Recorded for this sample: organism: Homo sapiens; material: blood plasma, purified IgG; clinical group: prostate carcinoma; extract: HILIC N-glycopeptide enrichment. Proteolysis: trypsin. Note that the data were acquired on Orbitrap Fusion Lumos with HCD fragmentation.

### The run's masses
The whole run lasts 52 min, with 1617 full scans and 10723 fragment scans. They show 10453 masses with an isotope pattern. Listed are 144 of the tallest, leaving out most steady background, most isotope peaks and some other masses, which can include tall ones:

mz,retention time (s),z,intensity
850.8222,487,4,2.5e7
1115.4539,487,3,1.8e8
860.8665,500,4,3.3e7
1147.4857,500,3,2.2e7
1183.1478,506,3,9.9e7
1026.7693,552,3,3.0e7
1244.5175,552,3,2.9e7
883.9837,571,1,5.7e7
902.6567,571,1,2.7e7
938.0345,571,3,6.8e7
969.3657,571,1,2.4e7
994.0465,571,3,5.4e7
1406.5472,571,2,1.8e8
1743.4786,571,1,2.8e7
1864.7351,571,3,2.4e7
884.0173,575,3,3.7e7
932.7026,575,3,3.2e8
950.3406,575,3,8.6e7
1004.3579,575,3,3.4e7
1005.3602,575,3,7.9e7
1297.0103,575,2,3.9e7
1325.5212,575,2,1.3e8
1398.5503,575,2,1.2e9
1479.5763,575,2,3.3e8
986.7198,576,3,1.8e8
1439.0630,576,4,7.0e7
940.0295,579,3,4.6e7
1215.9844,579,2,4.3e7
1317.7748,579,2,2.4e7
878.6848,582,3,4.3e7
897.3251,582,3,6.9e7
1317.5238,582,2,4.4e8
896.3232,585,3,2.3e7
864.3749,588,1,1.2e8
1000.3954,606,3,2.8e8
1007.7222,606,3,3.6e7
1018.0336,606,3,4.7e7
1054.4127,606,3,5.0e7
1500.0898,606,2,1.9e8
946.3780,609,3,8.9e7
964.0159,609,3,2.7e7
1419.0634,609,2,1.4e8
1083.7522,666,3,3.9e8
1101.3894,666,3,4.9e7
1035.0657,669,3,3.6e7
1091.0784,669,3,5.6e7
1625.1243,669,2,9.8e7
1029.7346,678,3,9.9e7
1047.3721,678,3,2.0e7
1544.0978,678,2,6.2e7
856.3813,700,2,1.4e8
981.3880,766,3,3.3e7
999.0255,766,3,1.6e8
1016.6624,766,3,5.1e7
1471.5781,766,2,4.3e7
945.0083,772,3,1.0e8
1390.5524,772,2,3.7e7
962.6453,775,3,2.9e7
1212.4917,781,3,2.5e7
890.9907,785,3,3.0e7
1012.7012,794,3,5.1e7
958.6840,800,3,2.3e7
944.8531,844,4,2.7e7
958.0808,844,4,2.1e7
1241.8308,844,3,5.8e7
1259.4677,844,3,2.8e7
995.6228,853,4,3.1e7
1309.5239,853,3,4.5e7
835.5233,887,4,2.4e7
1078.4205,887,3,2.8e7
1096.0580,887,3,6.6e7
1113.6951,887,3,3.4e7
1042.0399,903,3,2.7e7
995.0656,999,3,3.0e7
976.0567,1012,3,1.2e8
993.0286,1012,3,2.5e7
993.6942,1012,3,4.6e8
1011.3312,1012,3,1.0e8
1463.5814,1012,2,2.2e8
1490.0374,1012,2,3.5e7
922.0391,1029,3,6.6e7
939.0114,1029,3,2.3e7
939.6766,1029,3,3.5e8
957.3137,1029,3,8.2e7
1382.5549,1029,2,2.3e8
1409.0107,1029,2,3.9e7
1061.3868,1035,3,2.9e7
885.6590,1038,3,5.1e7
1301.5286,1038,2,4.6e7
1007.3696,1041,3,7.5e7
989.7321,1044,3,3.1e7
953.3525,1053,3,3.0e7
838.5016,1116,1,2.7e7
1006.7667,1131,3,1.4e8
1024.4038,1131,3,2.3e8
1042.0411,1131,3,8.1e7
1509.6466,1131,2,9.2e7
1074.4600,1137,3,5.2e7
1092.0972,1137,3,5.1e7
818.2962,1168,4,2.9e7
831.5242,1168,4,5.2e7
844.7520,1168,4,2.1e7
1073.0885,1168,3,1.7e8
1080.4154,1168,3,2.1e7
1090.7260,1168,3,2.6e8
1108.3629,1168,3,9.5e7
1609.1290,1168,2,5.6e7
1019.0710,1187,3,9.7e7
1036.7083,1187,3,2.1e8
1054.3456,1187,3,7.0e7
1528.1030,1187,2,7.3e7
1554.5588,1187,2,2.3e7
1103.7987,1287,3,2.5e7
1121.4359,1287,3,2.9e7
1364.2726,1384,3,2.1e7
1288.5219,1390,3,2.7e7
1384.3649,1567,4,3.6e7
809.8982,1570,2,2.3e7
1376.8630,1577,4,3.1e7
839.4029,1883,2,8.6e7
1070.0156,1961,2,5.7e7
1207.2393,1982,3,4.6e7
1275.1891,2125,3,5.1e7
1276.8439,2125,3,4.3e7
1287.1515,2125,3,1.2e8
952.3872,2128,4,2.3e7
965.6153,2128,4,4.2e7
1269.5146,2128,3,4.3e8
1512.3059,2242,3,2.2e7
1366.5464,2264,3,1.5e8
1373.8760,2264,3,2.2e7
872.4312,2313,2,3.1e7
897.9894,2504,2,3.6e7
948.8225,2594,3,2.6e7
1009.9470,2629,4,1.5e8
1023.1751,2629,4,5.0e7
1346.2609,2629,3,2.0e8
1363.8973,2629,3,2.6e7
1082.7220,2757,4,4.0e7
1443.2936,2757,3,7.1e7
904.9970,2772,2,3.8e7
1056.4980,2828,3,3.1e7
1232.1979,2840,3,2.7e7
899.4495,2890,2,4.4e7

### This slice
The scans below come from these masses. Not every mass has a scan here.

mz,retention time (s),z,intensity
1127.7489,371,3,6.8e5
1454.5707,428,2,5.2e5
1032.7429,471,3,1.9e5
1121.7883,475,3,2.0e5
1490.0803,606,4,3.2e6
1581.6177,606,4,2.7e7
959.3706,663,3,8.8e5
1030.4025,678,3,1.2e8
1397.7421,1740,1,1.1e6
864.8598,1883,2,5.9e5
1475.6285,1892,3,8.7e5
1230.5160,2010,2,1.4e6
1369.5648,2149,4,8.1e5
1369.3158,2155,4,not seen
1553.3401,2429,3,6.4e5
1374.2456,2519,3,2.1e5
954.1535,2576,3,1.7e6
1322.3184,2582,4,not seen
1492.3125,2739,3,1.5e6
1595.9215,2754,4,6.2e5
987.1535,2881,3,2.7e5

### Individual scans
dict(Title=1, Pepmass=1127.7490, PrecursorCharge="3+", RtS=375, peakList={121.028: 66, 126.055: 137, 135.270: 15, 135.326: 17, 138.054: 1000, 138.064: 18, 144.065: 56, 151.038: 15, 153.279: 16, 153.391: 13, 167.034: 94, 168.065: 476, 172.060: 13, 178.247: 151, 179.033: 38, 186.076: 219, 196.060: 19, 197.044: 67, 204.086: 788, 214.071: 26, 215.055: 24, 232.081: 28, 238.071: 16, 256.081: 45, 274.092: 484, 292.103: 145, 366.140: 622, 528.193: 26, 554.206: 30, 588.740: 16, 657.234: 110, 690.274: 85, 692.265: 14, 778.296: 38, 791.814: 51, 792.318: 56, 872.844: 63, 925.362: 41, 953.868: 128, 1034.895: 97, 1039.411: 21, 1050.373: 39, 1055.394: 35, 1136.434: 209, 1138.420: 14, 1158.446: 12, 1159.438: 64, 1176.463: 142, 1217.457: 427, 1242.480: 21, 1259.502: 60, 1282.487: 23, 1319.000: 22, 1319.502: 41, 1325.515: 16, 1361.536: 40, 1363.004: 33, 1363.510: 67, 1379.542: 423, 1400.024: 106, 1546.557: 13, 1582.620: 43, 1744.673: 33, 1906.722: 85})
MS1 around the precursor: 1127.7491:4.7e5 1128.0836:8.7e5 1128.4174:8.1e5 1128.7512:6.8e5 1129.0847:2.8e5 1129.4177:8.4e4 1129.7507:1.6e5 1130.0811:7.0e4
Marked peaks:
138.054 → HexNAc fragment oxonium
144.065 → HexNAc fragment oxonium
168.065 → HexNAc-2H2O oxonium
186.076 → HexNAc-H2O oxonium
204.086 → HexNAc oxonium
274.092 → NeuAc-H2O oxonium
292.103 → NeuAc oxonium
366.140 → HexHexNAc oxonium
528.193 → Hex2HexNAc oxonium
554.206 → y_4
588.740 → Y0++
657.234 → HexHexNAcNeuAc oxonium
690.274 → Y1++
778.296 → y_6
791.814 → Y2++
792.318 → Y2++ isotope
872.844 → Y3++
925.362 → y_7
953.868 → Y4++
1034.895 → Y5++
1039.411 → y_8
1176.463 → Y0
1379.542 → Y1
1582.620 → Y2
1744.673 → Y3
1906.722 → Y4
Best match: HN(HexNAc4Hex5NeuAc2)FSHC(cam)C(cam)SK
Posterior probability: 90%

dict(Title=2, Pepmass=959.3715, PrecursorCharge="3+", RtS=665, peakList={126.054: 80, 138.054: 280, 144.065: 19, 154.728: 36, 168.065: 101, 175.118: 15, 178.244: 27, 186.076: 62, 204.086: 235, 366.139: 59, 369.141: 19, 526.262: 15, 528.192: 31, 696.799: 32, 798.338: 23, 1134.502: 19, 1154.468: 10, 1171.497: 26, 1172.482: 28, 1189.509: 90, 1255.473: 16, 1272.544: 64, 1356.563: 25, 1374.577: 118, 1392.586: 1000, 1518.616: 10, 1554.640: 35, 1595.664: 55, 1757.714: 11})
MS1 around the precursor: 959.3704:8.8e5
Marked peaks:
138.054 → HexNAc fragment oxonium
144.065 → HexNAc fragment oxonium
168.065 → HexNAc-2H2O oxonium
175.118 → y_1
186.076 → HexNAc-H2O oxonium
204.086 → HexNAc oxonium
366.139 → HexHexNAc oxonium
369.141 → b_3-H2O
526.262 → y_4
528.192 → Hex2HexNAc oxonium
696.799 → Y1++
798.338 → Y2++
1189.509 → Y0
1392.586 → Y1
1595.664 → Y2
1757.714 → Y3
Best match: EEQYNSTYR, glycosylated (about 1687 Da of glycan, composition uncertain)
Posterior probability: 90%

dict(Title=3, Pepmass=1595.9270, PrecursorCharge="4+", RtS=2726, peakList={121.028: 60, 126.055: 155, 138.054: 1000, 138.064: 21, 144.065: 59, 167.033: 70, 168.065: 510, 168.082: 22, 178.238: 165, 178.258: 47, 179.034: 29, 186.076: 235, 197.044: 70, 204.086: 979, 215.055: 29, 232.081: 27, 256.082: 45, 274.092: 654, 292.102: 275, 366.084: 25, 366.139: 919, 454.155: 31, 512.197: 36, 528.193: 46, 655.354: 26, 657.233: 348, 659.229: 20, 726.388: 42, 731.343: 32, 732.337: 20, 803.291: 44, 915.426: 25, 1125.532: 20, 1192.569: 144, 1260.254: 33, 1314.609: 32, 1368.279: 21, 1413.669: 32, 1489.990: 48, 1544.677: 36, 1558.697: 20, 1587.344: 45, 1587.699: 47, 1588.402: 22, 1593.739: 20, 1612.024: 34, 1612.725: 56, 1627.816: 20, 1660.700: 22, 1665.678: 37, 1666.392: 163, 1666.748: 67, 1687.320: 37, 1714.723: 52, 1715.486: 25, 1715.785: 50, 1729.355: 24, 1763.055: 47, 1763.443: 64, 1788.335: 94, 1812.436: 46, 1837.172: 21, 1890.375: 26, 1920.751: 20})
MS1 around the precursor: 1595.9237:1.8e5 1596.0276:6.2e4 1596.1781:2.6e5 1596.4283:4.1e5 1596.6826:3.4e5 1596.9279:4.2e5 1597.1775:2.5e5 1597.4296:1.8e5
Marked peaks:
138.054 → HexNAc fragment oxonium
144.065 → HexNAc fragment oxonium
168.065 → HexNAc-2H2O oxonium
186.076 → HexNAc-H2O oxonium
204.086 → HexNAc oxonium
274.092 → NeuAc-H2O oxonium
292.102 → NeuAc oxonium
366.139 → HexHexNAc oxonium
512.197 → HexHexNAcFuc oxonium
528.193 → Hex2HexNAc oxonium
655.354 → b_6
657.233 → HexHexNAcNeuAc oxonium
726.388 → b_7
731.343 → y_6
915.426 → y_8
1192.569 → Y1+++
1260.254 → Y2+++
1368.279 → Y4+++
1413.669 → y_12
1627.816 → y_14
1788.335 → Y1++
Best match: FSLLGHASISC(cam)TVEN(HexNAc5Hex6Fuc1NeuAc3)ETIGVWRPSPPTC(cam)EK with an M+1 precursor
Posterior probability: 90%

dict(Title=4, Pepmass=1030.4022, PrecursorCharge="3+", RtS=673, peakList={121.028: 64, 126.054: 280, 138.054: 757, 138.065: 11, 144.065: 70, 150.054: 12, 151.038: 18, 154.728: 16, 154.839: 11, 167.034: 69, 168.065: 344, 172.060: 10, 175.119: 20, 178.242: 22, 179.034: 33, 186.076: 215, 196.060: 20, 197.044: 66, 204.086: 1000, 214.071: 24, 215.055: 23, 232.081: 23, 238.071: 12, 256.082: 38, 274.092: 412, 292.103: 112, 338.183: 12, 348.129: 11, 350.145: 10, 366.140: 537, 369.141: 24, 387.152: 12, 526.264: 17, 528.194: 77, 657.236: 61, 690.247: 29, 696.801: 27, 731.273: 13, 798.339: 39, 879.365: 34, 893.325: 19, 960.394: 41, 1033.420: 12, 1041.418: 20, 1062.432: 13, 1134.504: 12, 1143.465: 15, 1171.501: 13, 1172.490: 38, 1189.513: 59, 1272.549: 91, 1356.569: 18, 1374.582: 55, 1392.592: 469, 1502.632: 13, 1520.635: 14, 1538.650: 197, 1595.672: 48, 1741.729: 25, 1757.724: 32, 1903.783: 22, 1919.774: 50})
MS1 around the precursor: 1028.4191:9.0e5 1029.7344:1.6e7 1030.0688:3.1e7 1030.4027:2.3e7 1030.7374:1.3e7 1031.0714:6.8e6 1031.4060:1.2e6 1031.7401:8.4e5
Marked peaks:
138.054 → HexNAc fragment oxonium
144.065 → HexNAc fragment oxonium
168.065 → HexNAc-2H2O oxonium
175.119 → y_1
186.076 → HexNAc-H2O oxonium
204.086 → HexNAc oxonium
274.092 → NeuAc-H2O oxonium
292.103 → NeuAc oxonium
338.183 → y_2
366.140 → HexHexNAc oxonium
369.141 → b_3-H2O
387.152 → b_3
526.264 → y_4
528.194 → Hex2HexNAc oxonium
657.236 → HexHexNAcNeuAc oxonium
696.801 → Y1++
798.339 → Y2++
879.365 → Y3++
960.394 → Y4++
1041.418 → Y5++
1189.513 → Y0
1392.592 → Y1
1538.650 → Y1+Fuc
1595.672 → Y2
1741.729 → Y2+Fuc
1757.724 → Y3
1919.774 → Y4
Best match: EEQYN(HexNAc4Hex4Fuc1NeuAc1)STYR with an M+2 precursor
Posterior probability: 90%

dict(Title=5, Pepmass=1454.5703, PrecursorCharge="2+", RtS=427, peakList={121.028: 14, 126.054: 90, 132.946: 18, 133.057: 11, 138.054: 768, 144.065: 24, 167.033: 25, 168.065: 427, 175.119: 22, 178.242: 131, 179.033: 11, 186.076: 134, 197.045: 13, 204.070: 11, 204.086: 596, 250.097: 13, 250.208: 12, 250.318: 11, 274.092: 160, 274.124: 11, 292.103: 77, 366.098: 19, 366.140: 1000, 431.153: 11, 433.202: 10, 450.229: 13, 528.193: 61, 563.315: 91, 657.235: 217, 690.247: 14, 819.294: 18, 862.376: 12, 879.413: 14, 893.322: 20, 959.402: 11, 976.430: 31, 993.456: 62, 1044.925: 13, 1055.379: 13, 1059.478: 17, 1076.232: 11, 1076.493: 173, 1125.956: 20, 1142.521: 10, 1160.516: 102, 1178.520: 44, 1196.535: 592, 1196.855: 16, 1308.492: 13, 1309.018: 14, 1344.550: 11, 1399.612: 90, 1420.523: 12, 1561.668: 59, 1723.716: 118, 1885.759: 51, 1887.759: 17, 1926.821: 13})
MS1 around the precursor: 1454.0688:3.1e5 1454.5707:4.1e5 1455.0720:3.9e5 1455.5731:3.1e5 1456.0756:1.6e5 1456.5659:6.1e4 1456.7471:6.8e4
Marked peaks:
138.054 → HexNAc fragment oxonium
144.065 → HexNAc fragment oxonium
168.065 → HexNAc-2H2O oxonium
175.119 → y_1
186.076 → HexNAc-H2O oxonium
204.086 → HexNAc oxonium
274.092 → NeuAc-H2O oxonium
292.103 → NeuAc oxonium
366.140 → HexHexNAc oxonium
431.153 → b_4
433.202 → y_4-NH3
450.229 → y_4
528.193 → Hex2HexNAc oxonium
563.315 → y_5
657.235 → HexHexNAcNeuAc oxonium
879.413 → y_8
993.456 → Y0
1196.535 → Y1
1399.612 → Y2
1561.668 → Y3
1723.716 → Y4
1885.759 → Y5
Best match: N(HexNAc4Hex5NeuAc1)NSDISSTR with an M+1 precursor
Posterior probability: 90%

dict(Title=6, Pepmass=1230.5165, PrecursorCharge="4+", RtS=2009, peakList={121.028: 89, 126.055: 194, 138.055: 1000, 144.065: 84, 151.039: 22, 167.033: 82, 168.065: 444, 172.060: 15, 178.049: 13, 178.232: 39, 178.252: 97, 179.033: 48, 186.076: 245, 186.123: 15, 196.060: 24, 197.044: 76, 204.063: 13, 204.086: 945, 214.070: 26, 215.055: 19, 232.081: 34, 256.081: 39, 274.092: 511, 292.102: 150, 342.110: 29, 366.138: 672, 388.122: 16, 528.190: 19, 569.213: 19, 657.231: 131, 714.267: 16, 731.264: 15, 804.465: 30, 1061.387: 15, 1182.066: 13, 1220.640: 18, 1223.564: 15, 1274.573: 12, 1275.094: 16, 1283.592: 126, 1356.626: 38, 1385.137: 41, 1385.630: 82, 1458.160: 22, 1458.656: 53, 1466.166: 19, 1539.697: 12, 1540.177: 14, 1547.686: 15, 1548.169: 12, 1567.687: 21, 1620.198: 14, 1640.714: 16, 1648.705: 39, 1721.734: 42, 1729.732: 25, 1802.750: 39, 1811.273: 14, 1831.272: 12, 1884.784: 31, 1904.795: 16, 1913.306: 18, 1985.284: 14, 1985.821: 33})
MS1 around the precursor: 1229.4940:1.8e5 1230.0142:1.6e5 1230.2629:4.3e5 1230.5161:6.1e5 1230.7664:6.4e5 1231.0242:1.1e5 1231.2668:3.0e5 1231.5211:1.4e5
Marked peaks: -
Best match: unassigned

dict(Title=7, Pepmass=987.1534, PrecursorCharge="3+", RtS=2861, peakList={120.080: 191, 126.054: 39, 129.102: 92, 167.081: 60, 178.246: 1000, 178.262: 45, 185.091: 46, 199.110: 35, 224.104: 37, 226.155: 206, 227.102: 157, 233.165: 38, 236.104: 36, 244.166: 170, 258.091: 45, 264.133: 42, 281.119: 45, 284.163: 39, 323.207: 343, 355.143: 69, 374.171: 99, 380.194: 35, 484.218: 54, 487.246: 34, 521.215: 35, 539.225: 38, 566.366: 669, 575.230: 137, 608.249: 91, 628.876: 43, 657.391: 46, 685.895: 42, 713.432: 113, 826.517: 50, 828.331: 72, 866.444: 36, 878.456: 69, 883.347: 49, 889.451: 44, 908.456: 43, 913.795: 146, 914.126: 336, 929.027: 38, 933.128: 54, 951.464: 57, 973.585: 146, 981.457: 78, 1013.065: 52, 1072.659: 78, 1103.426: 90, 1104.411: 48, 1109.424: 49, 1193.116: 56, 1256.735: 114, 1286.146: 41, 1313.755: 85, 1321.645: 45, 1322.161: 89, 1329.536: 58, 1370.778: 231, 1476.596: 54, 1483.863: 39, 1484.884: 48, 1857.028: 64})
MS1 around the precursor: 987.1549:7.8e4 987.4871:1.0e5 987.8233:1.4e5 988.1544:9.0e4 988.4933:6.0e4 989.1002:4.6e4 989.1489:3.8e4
Marked peaks:
120.080 → F immonium
129.102 → y_1-H2O
226.155 → y_2-H2O
244.166 → y_2
323.207 → int PPK
355.143 → int PPC(cam)
374.171 → int PEF
566.366 → y_5
575.230 → b_5
628.876 → y_11++
657.391 → y_12++
685.895 → y_13++
713.432 → y_6
826.517 → y_7
913.795 → y_25+++
914.126 → y_25+++ isotope
929.027 → y_17++
973.585 → y_8
1013.065 → y_19++
1072.659 → y_9
1103.426 → b_10
1193.116 → y_22++
1256.735 → y_11
1313.755 → y_12
1321.645 → y_24++
1329.536 → b_12
1370.778 → y_13
1476.596 → b_13
1483.863 → y_14
1857.028 → y_17
Best match: YGPPC(cam)P(ox)SC(cam)PAPEFLGGPSVFLFPPKPK
Posterior probability: 70%

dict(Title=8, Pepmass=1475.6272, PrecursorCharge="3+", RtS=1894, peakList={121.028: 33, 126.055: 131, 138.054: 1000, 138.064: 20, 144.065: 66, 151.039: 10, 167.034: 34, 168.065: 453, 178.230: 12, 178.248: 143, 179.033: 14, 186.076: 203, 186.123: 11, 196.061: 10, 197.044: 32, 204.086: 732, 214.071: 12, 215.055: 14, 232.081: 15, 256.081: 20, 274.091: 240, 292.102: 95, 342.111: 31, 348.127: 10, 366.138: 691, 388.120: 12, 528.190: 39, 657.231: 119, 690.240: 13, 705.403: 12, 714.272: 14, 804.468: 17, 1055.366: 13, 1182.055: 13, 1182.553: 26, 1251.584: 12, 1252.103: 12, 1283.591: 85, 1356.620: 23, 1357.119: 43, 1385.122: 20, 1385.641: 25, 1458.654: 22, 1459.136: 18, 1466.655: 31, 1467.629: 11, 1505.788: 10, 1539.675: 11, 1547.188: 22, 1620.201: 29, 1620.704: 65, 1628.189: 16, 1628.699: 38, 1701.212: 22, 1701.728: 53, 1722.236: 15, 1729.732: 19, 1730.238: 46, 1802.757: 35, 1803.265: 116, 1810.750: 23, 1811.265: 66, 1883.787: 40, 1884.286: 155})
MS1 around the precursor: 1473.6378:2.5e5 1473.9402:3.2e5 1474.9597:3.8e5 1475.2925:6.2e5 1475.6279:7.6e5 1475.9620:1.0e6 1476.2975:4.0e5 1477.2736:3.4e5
Marked peaks: -
Best match: no reliable match

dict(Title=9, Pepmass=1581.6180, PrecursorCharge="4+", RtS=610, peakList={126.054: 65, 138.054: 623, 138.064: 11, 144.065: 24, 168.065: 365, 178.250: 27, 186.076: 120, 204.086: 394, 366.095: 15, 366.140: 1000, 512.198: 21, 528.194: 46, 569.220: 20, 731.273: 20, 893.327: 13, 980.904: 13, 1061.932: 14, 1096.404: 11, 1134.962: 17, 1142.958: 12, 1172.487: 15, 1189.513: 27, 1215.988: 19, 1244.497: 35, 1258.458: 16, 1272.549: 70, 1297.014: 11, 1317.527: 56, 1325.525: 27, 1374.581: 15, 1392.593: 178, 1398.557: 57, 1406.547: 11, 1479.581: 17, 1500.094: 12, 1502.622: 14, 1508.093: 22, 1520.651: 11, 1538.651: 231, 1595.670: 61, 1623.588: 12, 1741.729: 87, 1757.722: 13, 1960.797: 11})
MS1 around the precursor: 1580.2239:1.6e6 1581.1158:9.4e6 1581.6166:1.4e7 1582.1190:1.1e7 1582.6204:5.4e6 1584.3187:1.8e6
Marked peaks: -
Best match: not identified

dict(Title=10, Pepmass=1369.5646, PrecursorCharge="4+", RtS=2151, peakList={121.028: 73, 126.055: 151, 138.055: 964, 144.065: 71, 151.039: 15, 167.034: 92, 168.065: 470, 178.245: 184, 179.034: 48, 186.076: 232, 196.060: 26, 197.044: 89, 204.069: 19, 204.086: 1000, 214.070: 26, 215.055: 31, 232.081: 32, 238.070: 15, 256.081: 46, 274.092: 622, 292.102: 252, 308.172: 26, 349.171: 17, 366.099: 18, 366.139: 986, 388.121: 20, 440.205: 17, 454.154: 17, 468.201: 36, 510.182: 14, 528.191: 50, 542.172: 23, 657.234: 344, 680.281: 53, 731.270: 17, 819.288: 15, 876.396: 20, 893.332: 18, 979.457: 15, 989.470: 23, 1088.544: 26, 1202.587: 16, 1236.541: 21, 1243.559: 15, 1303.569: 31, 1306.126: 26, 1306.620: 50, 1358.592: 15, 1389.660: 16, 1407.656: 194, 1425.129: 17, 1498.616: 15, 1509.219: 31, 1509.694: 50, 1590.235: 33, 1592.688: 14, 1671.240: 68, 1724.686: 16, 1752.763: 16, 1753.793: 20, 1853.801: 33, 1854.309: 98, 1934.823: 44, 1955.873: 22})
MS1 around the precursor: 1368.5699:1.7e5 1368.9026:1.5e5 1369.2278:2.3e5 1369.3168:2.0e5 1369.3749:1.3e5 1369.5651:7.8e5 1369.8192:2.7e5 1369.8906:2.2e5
Marked peaks:
138.055 → HexNAc fragment oxonium
144.065 → HexNAc fragment oxonium
168.065 → HexNAc-2H2O oxonium
186.076 → HexNAc-H2O oxonium
204.086 → HexNAc oxonium
308.172 → b_3
349.171 → y_3
366.139 → HexHexNAc oxonium
440.205 → a_4
468.201 → b_4
528.191 → Hex2HexNAc oxonium
680.281 → b_6
876.396 → b_8
989.470 → b_9
1088.544 → b_10
1202.587 → b_11
1306.126 → Y0++
1306.620 → Y0++ isotope
1407.656 → Y1++
1509.219 → Y2++
1590.235 → Y3++
1671.240 → Y4++
Best match: LGHC(cam)PDPVLVNGEFSSSGPVNVSDK with an N-glycan of about 2864 Da, composition not settled
Posterior probability: 90%

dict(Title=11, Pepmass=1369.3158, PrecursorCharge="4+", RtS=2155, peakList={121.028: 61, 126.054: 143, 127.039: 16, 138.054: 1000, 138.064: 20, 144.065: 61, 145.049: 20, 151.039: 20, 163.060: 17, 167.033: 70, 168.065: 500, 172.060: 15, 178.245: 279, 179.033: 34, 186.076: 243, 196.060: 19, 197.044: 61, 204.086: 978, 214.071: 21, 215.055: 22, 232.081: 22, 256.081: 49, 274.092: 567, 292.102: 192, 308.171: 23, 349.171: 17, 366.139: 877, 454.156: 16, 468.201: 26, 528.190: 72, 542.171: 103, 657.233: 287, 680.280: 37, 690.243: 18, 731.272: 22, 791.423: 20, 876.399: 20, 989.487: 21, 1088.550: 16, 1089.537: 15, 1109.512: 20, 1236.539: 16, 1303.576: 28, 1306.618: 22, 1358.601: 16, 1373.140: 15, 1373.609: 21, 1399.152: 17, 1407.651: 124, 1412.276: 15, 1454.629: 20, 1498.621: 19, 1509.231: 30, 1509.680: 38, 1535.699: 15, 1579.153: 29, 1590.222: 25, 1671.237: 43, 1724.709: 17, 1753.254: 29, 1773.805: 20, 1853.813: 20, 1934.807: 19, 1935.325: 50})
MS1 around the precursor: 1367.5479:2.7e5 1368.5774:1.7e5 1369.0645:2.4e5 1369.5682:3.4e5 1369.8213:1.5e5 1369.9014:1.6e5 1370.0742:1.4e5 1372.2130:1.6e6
Marked peaks:
138.054 → HexNAc fragment oxonium
144.065 → HexNAc fragment oxonium
168.065 → HexNAc-2H2O oxonium
186.076 → HexNAc-H2O oxonium
204.086 → HexNAc oxonium
274.092 → NeuAc-H2O oxonium
292.102 → NeuAc oxonium
308.171 → b_3
349.171 → y_3
366.139 → HexHexNAc oxonium
468.201 → b_4
528.190 → Hex2HexNAc oxonium
657.233 → HexHexNAcNeuAc oxonium
680.280 → b_6
876.399 → b_8
989.487 → b_9
1088.550 → b_10
1407.651 → Y1++
1590.222 → Y3++
1671.237 → Y4++
Best match: LGHC(cam)PDPVLVNGEFSSSGPVN(HexNAc5Hex6NeuAc3)VSDK with an M+2 precursor
Posterior probability: 90%

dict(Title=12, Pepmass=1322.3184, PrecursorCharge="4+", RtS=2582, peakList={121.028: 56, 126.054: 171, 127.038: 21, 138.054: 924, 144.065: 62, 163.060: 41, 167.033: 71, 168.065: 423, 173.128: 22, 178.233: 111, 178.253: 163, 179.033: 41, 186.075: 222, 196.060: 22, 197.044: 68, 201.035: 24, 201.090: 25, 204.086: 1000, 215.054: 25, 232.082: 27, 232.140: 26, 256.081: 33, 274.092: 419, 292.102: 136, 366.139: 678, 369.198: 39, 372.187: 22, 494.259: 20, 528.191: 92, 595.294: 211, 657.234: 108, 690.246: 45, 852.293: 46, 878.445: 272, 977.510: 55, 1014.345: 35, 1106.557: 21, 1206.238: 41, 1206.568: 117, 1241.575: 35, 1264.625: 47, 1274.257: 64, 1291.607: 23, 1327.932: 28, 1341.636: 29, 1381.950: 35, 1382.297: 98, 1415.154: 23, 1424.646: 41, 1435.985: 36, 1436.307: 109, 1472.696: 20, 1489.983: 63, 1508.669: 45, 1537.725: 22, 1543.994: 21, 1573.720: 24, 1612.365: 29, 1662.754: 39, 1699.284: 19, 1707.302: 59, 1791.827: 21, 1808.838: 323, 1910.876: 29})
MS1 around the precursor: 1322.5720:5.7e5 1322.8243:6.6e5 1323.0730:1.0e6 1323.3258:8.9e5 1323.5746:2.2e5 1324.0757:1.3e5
Marked peaks:
138.054 → HexNAc fragment oxonium
144.065 → HexNAc fragment oxonium
168.065 → HexNAc-2H2O oxonium
173.128 → a_2
186.075 → HexNAc-H2O oxonium
204.086 → HexNAc oxonium
232.140 → y_2
274.092 → NeuAc-H2O oxonium
292.102 → NeuAc oxonium
366.139 → HexHexNAc oxonium
369.198 → y_3
372.187 → b_4
528.191 → Hex2HexNAc oxonium
595.294 → y_5
657.234 → HexHexNAcNeuAc oxonium
878.445 → y_8
977.510 → y_9
1106.557 → y_10
1206.238 → Y1+++
1206.568 → Y1+++ isotope
1241.575 → y_23++
1264.625 → y_12
1327.932 → Y3+++
1341.636 → y_25++
1381.950 → Y4+++
1415.154 → y_26++
1424.646 → y_13
1435.985 → Y5+++
1537.725 → y_14
1707.302 → Y0++
1808.838 → Y1++
Best match: SLGNVNFTVSAEALESQELC(cam)GTEVPSVPEHGR, glycosylated (about 1873 Da of glycan, composition uncertain)
Posterior probability: 90%

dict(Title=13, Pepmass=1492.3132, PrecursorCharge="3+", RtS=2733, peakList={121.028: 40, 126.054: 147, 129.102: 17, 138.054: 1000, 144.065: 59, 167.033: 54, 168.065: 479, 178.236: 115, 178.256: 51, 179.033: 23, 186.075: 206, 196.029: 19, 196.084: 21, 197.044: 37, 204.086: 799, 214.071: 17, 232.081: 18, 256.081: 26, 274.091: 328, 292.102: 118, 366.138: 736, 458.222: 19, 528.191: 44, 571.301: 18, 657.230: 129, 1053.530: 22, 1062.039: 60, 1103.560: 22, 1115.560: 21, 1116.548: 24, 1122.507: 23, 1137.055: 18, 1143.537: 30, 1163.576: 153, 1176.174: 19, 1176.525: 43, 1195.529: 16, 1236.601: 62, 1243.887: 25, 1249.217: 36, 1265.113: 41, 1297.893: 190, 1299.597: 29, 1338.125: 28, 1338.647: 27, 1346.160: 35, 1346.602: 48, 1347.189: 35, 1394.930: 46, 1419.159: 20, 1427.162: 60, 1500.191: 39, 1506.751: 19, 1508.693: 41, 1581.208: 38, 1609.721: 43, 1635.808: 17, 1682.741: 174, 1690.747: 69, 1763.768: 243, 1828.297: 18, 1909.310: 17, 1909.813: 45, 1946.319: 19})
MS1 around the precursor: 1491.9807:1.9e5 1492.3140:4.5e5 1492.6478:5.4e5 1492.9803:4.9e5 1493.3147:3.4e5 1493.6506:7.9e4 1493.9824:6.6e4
Marked peaks:
129.102 → y_1-H2O
138.054 → HexNAc fragment oxonium
144.065 → HexNAc fragment oxonium
168.065 → HexNAc-2H2O oxonium
186.075 → HexNAc-H2O oxonium
204.086 → HexNAc oxonium
274.091 → NeuAc-H2O oxonium
292.102 → NeuAc oxonium
366.138 → HexHexNAc oxonium
458.222 → b_4
528.191 → Hex2HexNAc oxonium
571.301 → b_5
657.230 → HexHexNAcNeuAc oxonium
1062.039 → Y0++
1115.560 → a_10
1143.537 → b_10
1163.576 → Y1++
1236.601 → Y1+Fuc++
1265.113 → Y2++
1346.160 → Y3++
1427.162 → Y4++
1506.751 → b_13
Best match: VDKDLQSLEDILHQVENK plus an N-glycan near 2352 Da; its composition is open
Posterior probability: 90%

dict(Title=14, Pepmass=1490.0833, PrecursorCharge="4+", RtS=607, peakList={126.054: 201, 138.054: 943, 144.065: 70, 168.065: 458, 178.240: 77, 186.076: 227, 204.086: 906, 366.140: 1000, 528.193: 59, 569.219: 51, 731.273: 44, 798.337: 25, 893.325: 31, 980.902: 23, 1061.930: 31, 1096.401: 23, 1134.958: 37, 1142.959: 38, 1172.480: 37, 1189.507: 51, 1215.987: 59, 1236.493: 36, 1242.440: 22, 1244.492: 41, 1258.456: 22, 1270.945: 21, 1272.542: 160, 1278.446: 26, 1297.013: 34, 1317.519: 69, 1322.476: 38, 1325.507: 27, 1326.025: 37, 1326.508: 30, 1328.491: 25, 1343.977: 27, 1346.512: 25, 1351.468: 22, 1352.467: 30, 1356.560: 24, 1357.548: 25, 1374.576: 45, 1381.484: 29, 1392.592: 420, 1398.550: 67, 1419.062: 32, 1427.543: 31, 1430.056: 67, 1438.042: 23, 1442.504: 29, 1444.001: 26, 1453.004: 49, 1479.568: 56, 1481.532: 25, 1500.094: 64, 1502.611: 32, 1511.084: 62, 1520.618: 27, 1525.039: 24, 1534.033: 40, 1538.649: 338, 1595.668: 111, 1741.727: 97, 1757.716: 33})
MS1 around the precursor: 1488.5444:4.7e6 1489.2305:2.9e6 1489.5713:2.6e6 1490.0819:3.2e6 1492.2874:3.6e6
Marked peaks: -
Best match: no peptide assigned

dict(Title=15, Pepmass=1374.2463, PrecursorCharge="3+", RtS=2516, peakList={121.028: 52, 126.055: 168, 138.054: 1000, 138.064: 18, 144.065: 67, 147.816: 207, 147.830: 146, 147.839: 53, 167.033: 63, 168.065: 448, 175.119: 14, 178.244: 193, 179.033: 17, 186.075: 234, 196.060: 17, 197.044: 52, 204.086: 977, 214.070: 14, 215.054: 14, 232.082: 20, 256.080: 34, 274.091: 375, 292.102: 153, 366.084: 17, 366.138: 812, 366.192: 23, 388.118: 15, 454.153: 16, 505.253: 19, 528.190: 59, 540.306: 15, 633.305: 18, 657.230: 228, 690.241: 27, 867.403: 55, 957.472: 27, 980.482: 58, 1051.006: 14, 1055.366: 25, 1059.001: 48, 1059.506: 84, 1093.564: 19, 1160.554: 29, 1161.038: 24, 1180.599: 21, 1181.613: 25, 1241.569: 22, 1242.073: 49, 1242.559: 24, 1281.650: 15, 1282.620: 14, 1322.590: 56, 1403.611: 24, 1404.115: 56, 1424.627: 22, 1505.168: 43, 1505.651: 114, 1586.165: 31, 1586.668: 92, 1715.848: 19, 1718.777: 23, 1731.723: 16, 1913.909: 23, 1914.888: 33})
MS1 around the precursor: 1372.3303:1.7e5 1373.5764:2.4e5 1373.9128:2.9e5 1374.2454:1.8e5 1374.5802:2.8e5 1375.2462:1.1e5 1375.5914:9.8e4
Marked peaks:
138.054 → HexNAc fragment oxonium
144.065 → HexNAc fragment oxonium
168.065 → HexNAc-2H2O oxonium
175.119 → y_1
186.075 → HexNAc-H2O oxonium
204.086 → HexNAc oxonium
274.091 → NeuAc-H2O oxonium
292.102 → NeuAc oxonium
366.138 → HexHexNAc oxonium
505.253 → y_4
528.190 → Hex2HexNAc oxonium
633.305 → b_6
657.230 → HexHexNAcNeuAc oxonium
867.403 → y_7
957.472 → Y0++
980.482 → y_8
1059.001 → Y1++
1059.506 → Y1++ isotope
1093.564 → y_9
1160.554 → Y2++
1180.599 → y_10
1241.569 → Y3++
1242.073 → Y3++ isotope
1281.650 → b_12
1322.590 → Y4++
1403.611 → Y5++
1404.115 → Y5++ isotope
Best match: LGYNAN(HexNAc4Hex5NeuAc2)TSILSFQAVC(cam)R with an M+2 precursor
Posterior probability: 90%

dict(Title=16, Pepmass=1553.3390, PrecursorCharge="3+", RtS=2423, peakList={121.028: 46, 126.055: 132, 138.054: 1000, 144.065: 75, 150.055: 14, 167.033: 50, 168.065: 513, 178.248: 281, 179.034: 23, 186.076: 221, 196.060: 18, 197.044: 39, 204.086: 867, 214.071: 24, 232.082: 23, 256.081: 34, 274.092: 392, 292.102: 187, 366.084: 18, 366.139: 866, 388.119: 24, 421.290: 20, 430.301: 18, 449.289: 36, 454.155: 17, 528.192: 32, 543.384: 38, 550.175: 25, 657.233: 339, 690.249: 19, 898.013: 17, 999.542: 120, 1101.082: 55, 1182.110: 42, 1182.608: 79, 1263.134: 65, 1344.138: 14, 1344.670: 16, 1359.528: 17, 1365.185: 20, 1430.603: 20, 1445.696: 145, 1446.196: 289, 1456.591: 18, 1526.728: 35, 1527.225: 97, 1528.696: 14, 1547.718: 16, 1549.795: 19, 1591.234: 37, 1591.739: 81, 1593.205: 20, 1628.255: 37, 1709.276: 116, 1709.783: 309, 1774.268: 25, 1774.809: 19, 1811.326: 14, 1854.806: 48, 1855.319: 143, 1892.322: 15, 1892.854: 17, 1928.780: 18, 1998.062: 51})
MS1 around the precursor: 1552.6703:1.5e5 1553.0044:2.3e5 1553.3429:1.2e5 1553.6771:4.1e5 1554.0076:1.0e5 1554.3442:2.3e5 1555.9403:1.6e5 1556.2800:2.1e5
Marked peaks:
138.054 → HexNAc fragment oxonium
144.065 → HexNAc fragment oxonium
168.065 → HexNAc-2H2O oxonium
186.076 → HexNAc-H2O oxonium
204.086 → HexNAc oxonium
274.092 → NeuAc-H2O oxonium
292.102 → NeuAc oxonium
366.139 → HexHexNAc oxonium
421.290 → a_4
430.301 → y_4
449.289 → b_4
528.192 → Hex2HexNAc oxonium
543.384 → y_5
657.233 → HexHexNAcNeuAc oxonium
898.013 → Y0++
999.542 → Y1++
1101.082 → Y2++
1182.110 → Y3++
1182.608 → Y3++ isotope
1263.134 → Y4++
1998.062 → Y1
Best match: VVLHPN(HexNAc5Hex6NeuAc3)YSQVDIGLIK with an M+2 precursor
Posterior probability: 90%

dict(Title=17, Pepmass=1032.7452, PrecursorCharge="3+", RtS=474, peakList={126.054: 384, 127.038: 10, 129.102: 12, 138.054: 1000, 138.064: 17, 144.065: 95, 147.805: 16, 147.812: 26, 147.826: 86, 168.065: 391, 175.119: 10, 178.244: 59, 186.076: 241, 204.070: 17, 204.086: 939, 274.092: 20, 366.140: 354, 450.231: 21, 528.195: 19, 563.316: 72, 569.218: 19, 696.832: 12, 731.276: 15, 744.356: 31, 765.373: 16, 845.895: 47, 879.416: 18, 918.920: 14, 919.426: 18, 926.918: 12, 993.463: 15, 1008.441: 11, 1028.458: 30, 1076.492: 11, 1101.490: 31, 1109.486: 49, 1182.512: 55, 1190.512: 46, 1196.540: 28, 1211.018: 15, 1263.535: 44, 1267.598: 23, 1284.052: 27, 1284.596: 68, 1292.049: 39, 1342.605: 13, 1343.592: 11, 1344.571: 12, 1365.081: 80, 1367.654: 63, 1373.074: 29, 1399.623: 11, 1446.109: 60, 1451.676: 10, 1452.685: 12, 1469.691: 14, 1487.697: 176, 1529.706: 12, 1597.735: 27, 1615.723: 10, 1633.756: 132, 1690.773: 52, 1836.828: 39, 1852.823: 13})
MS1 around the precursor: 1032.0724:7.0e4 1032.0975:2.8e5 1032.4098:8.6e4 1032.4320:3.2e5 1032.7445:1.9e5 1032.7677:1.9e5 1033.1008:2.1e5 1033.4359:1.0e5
Marked peaks:
138.054 → HexNAc fragment oxonium
144.065 → HexNAc fragment oxonium
168.065 → HexNAc-2H2O oxonium
175.119 → y_1
186.076 → HexNAc-H2O oxonium
204.086 → HexNAc oxonium
366.140 → HexHexNAc oxonium
450.231 → y_4
528.195 → Hex2HexNAc oxonium
563.316 → y_5
765.373 → y_7
879.416 → y_8
993.463 → Y0
1196.540 → Y1
1342.605 → Y1+Fuc
1399.623 → Y2
Best match: NNSDISSTR with an N-glycan of about 2102 Da, composition not settled, taking the precursor as the M+1 isotope peak
Posterior probability: 90%

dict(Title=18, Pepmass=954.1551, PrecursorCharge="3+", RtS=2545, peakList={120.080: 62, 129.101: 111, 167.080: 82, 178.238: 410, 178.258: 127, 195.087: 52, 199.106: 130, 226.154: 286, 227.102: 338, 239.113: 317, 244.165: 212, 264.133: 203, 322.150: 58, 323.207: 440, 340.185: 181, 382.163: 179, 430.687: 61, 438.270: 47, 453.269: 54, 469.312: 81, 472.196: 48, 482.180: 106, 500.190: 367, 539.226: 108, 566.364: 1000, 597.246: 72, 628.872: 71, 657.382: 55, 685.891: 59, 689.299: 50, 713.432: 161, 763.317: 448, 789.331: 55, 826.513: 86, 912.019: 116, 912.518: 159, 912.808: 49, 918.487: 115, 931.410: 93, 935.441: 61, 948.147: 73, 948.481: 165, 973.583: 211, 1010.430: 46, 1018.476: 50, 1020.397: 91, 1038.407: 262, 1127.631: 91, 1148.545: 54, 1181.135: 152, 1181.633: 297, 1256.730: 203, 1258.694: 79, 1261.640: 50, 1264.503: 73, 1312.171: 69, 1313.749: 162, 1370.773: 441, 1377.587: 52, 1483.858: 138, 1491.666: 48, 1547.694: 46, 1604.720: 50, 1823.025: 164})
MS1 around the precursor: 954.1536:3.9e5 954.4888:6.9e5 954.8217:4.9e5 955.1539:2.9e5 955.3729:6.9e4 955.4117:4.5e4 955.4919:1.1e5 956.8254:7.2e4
Marked peaks:
120.080 → F immonium
129.101 → y_1-H2O
199.106 → int PE-CO
226.154 → y_2-H2O
227.102 → int PE
239.113 → b_2
244.165 → y_2
322.150 → b_3-H2O
323.207 → int PPK
340.185 → int PEL
453.269 → int PELL
469.312 → y_4
472.196 → a_4
482.180 → b_4-H2O
500.190 → b_4
539.226 → int PP(ox)C(cam)PA
566.364 → y_5
597.246 → b_5
628.872 → y_11++
657.382 → y_12++
685.891 → y_13++
689.299 → b_12++
713.432 → y_6
826.513 → y_7
912.019 → y_17++
912.518 → y_17++ isotope
935.441 → b_18-H2O++
948.147 → precursor-H2O+++
948.481 → precursor-NH3+++
973.583 → y_8
1020.397 → b_9-H2O
1038.407 → b_9
1181.135 → y_22++
1181.633 → y_22++ isotope
1256.730 → y_11
1264.503 → b_11
1313.749 → y_12
1370.773 → y_13
1377.587 → b_12
1483.858 → y_14
1547.694 → b_14
1604.720 → b_15
1823.025 → y_17
Best match: THTC(cam)PP(ox)C(cam)PAPELLGGPSVFLFPPKPK
Posterior probability: 35%
Other contenders: THTC(cam)PPC(cam)P(ox)APELLGGPSVFLFPPKPK (confidence 35%); THTC(cam)P(ox)PC(cam)PAPELLGGPSVFLFPPKPK (confidence 5%)

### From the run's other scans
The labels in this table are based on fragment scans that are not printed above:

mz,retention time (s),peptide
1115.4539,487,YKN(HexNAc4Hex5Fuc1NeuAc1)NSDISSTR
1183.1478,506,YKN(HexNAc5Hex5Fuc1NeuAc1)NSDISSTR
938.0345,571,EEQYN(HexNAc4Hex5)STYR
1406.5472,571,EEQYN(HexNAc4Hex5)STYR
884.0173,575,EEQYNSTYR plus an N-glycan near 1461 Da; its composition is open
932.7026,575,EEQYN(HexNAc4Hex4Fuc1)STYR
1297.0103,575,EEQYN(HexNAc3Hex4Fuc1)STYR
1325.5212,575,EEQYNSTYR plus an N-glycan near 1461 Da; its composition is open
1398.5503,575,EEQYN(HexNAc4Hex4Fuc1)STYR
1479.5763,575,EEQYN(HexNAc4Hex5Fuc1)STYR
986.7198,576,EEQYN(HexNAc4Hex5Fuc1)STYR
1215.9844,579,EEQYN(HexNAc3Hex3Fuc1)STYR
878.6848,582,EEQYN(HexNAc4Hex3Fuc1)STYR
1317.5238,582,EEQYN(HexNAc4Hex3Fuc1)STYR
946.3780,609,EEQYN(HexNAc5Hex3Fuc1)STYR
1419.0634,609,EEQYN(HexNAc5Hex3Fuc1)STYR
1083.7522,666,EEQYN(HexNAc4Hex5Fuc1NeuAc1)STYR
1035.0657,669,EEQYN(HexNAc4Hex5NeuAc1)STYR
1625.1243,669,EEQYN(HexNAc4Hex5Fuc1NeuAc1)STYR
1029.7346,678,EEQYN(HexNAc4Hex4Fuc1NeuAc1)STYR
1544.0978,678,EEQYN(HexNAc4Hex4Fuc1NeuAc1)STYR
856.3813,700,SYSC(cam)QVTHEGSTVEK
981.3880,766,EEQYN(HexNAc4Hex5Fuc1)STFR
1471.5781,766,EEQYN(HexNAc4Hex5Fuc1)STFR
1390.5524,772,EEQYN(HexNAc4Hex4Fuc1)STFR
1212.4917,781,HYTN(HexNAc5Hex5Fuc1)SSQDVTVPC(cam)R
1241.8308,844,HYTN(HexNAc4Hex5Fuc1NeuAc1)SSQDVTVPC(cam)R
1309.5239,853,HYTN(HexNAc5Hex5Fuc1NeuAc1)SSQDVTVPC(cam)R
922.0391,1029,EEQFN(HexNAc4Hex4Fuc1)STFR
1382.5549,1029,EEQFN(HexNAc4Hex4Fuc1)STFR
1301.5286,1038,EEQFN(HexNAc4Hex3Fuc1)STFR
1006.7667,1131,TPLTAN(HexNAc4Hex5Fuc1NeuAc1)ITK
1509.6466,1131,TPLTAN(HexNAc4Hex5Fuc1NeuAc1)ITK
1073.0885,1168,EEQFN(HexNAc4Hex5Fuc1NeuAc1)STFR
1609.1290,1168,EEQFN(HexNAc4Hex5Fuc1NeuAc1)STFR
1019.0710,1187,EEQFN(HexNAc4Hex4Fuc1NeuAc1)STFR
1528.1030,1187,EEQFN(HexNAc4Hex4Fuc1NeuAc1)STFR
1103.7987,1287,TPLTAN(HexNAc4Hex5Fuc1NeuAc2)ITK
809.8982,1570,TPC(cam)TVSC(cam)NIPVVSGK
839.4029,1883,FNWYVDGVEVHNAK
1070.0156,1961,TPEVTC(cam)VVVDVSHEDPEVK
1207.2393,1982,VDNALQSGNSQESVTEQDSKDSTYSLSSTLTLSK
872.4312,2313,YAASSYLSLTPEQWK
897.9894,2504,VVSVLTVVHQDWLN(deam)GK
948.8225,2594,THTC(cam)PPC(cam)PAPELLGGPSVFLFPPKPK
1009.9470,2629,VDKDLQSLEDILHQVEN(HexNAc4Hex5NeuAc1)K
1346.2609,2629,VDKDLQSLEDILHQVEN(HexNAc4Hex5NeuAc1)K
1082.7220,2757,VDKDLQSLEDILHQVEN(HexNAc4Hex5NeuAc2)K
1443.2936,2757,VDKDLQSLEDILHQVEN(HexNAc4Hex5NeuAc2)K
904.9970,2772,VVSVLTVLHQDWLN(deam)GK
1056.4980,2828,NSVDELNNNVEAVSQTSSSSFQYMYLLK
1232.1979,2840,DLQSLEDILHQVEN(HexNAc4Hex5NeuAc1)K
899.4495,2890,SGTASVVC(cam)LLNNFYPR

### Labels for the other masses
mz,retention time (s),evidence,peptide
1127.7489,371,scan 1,HN(HexNAc4Hex5NeuAc2)FSHC(cam)C(cam)SK
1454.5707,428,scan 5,N(HexNAc4Hex5NeuAc1)NSDISSTR with an M+1 precursor
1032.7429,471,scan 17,"NNSDISSTR, glycosylated (about 2102 Da of glycan, composition uncertain), taking the precursor as the M+1 isotope peak"
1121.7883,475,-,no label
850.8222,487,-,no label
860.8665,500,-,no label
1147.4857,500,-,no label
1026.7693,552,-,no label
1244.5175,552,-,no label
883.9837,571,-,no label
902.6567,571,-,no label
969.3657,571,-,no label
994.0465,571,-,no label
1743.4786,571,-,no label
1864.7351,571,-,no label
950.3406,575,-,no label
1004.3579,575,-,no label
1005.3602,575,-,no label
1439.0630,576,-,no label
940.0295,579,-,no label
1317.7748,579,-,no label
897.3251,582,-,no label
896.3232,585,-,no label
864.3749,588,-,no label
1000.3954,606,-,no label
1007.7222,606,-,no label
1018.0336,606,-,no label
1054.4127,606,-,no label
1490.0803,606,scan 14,no label
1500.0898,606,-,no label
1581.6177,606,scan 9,no label
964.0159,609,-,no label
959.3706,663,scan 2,EEQYNSTYR plus an N-glycan near 1687 Da; its composition is open
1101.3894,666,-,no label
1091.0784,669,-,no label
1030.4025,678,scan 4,EEQYN(HexNAc4Hex4Fuc1NeuAc1)STYR with an M+2 precursor
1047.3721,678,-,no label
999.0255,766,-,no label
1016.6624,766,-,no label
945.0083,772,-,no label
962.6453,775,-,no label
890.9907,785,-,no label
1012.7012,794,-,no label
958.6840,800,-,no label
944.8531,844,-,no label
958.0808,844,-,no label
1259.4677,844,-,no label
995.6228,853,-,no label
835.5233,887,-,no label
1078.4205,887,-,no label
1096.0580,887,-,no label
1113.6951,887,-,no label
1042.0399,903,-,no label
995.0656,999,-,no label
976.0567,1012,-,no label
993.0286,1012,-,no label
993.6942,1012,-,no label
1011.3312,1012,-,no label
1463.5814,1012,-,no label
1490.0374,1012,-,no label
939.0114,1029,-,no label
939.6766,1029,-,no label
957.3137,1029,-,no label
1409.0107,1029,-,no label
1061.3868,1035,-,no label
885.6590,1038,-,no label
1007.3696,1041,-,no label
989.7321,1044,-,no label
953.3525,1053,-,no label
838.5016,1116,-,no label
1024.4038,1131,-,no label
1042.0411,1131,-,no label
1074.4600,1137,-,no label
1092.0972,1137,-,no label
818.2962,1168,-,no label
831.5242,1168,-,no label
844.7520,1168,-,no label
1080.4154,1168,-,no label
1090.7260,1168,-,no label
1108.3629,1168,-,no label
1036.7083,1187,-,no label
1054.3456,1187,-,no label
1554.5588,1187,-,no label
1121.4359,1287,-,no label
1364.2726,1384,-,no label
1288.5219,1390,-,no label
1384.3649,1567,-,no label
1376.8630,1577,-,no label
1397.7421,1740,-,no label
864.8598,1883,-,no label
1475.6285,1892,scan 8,no label
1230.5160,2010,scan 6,no label
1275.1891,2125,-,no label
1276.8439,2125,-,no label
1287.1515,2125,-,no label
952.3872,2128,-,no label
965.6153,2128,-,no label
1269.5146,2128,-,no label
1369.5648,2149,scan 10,"LGHC(cam)PDPVLVNGEFSSSGPVNVSDK, glycosylated (about 2864 Da of glycan, composition uncertain)"
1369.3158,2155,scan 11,LGHC(cam)PDPVLVNGEFSSSGPVN(HexNAc5Hex6NeuAc3)VSDK with an M+2 precursor
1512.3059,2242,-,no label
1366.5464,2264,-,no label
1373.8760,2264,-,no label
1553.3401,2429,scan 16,VVLHPN(HexNAc5Hex6NeuAc3)YSQVDIGLIK with an M+2 precursor
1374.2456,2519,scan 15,LGYNAN(HexNAc4Hex5NeuAc2)TSILSFQAVC(cam)R with an M+2 precursor
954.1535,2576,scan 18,THTC(cam)PP(ox)C(cam)PAPELLGGPSVFLFPPKPK (only a guess)
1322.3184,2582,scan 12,"SLGNVNFTVSAEALESQELC(cam)GTEVPSVPEHGR with an N-glycan of about 1873 Da, composition not settled"
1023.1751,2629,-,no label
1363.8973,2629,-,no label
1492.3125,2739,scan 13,"VDKDLQSLEDILHQVENK, glycosylated (about 2352 Da of glycan, composition uncertain)"
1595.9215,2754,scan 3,FSLLGHASISC(cam)TVEN(HexNAc5Hex6Fuc1NeuAc3)ETIGVWRPSPPTC(cam)EK with an M+1 precursor
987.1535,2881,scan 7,YGPPC(cam)P(ox)SC(cam)PAPEFLGGPSVFLFPPKPK (uncertain)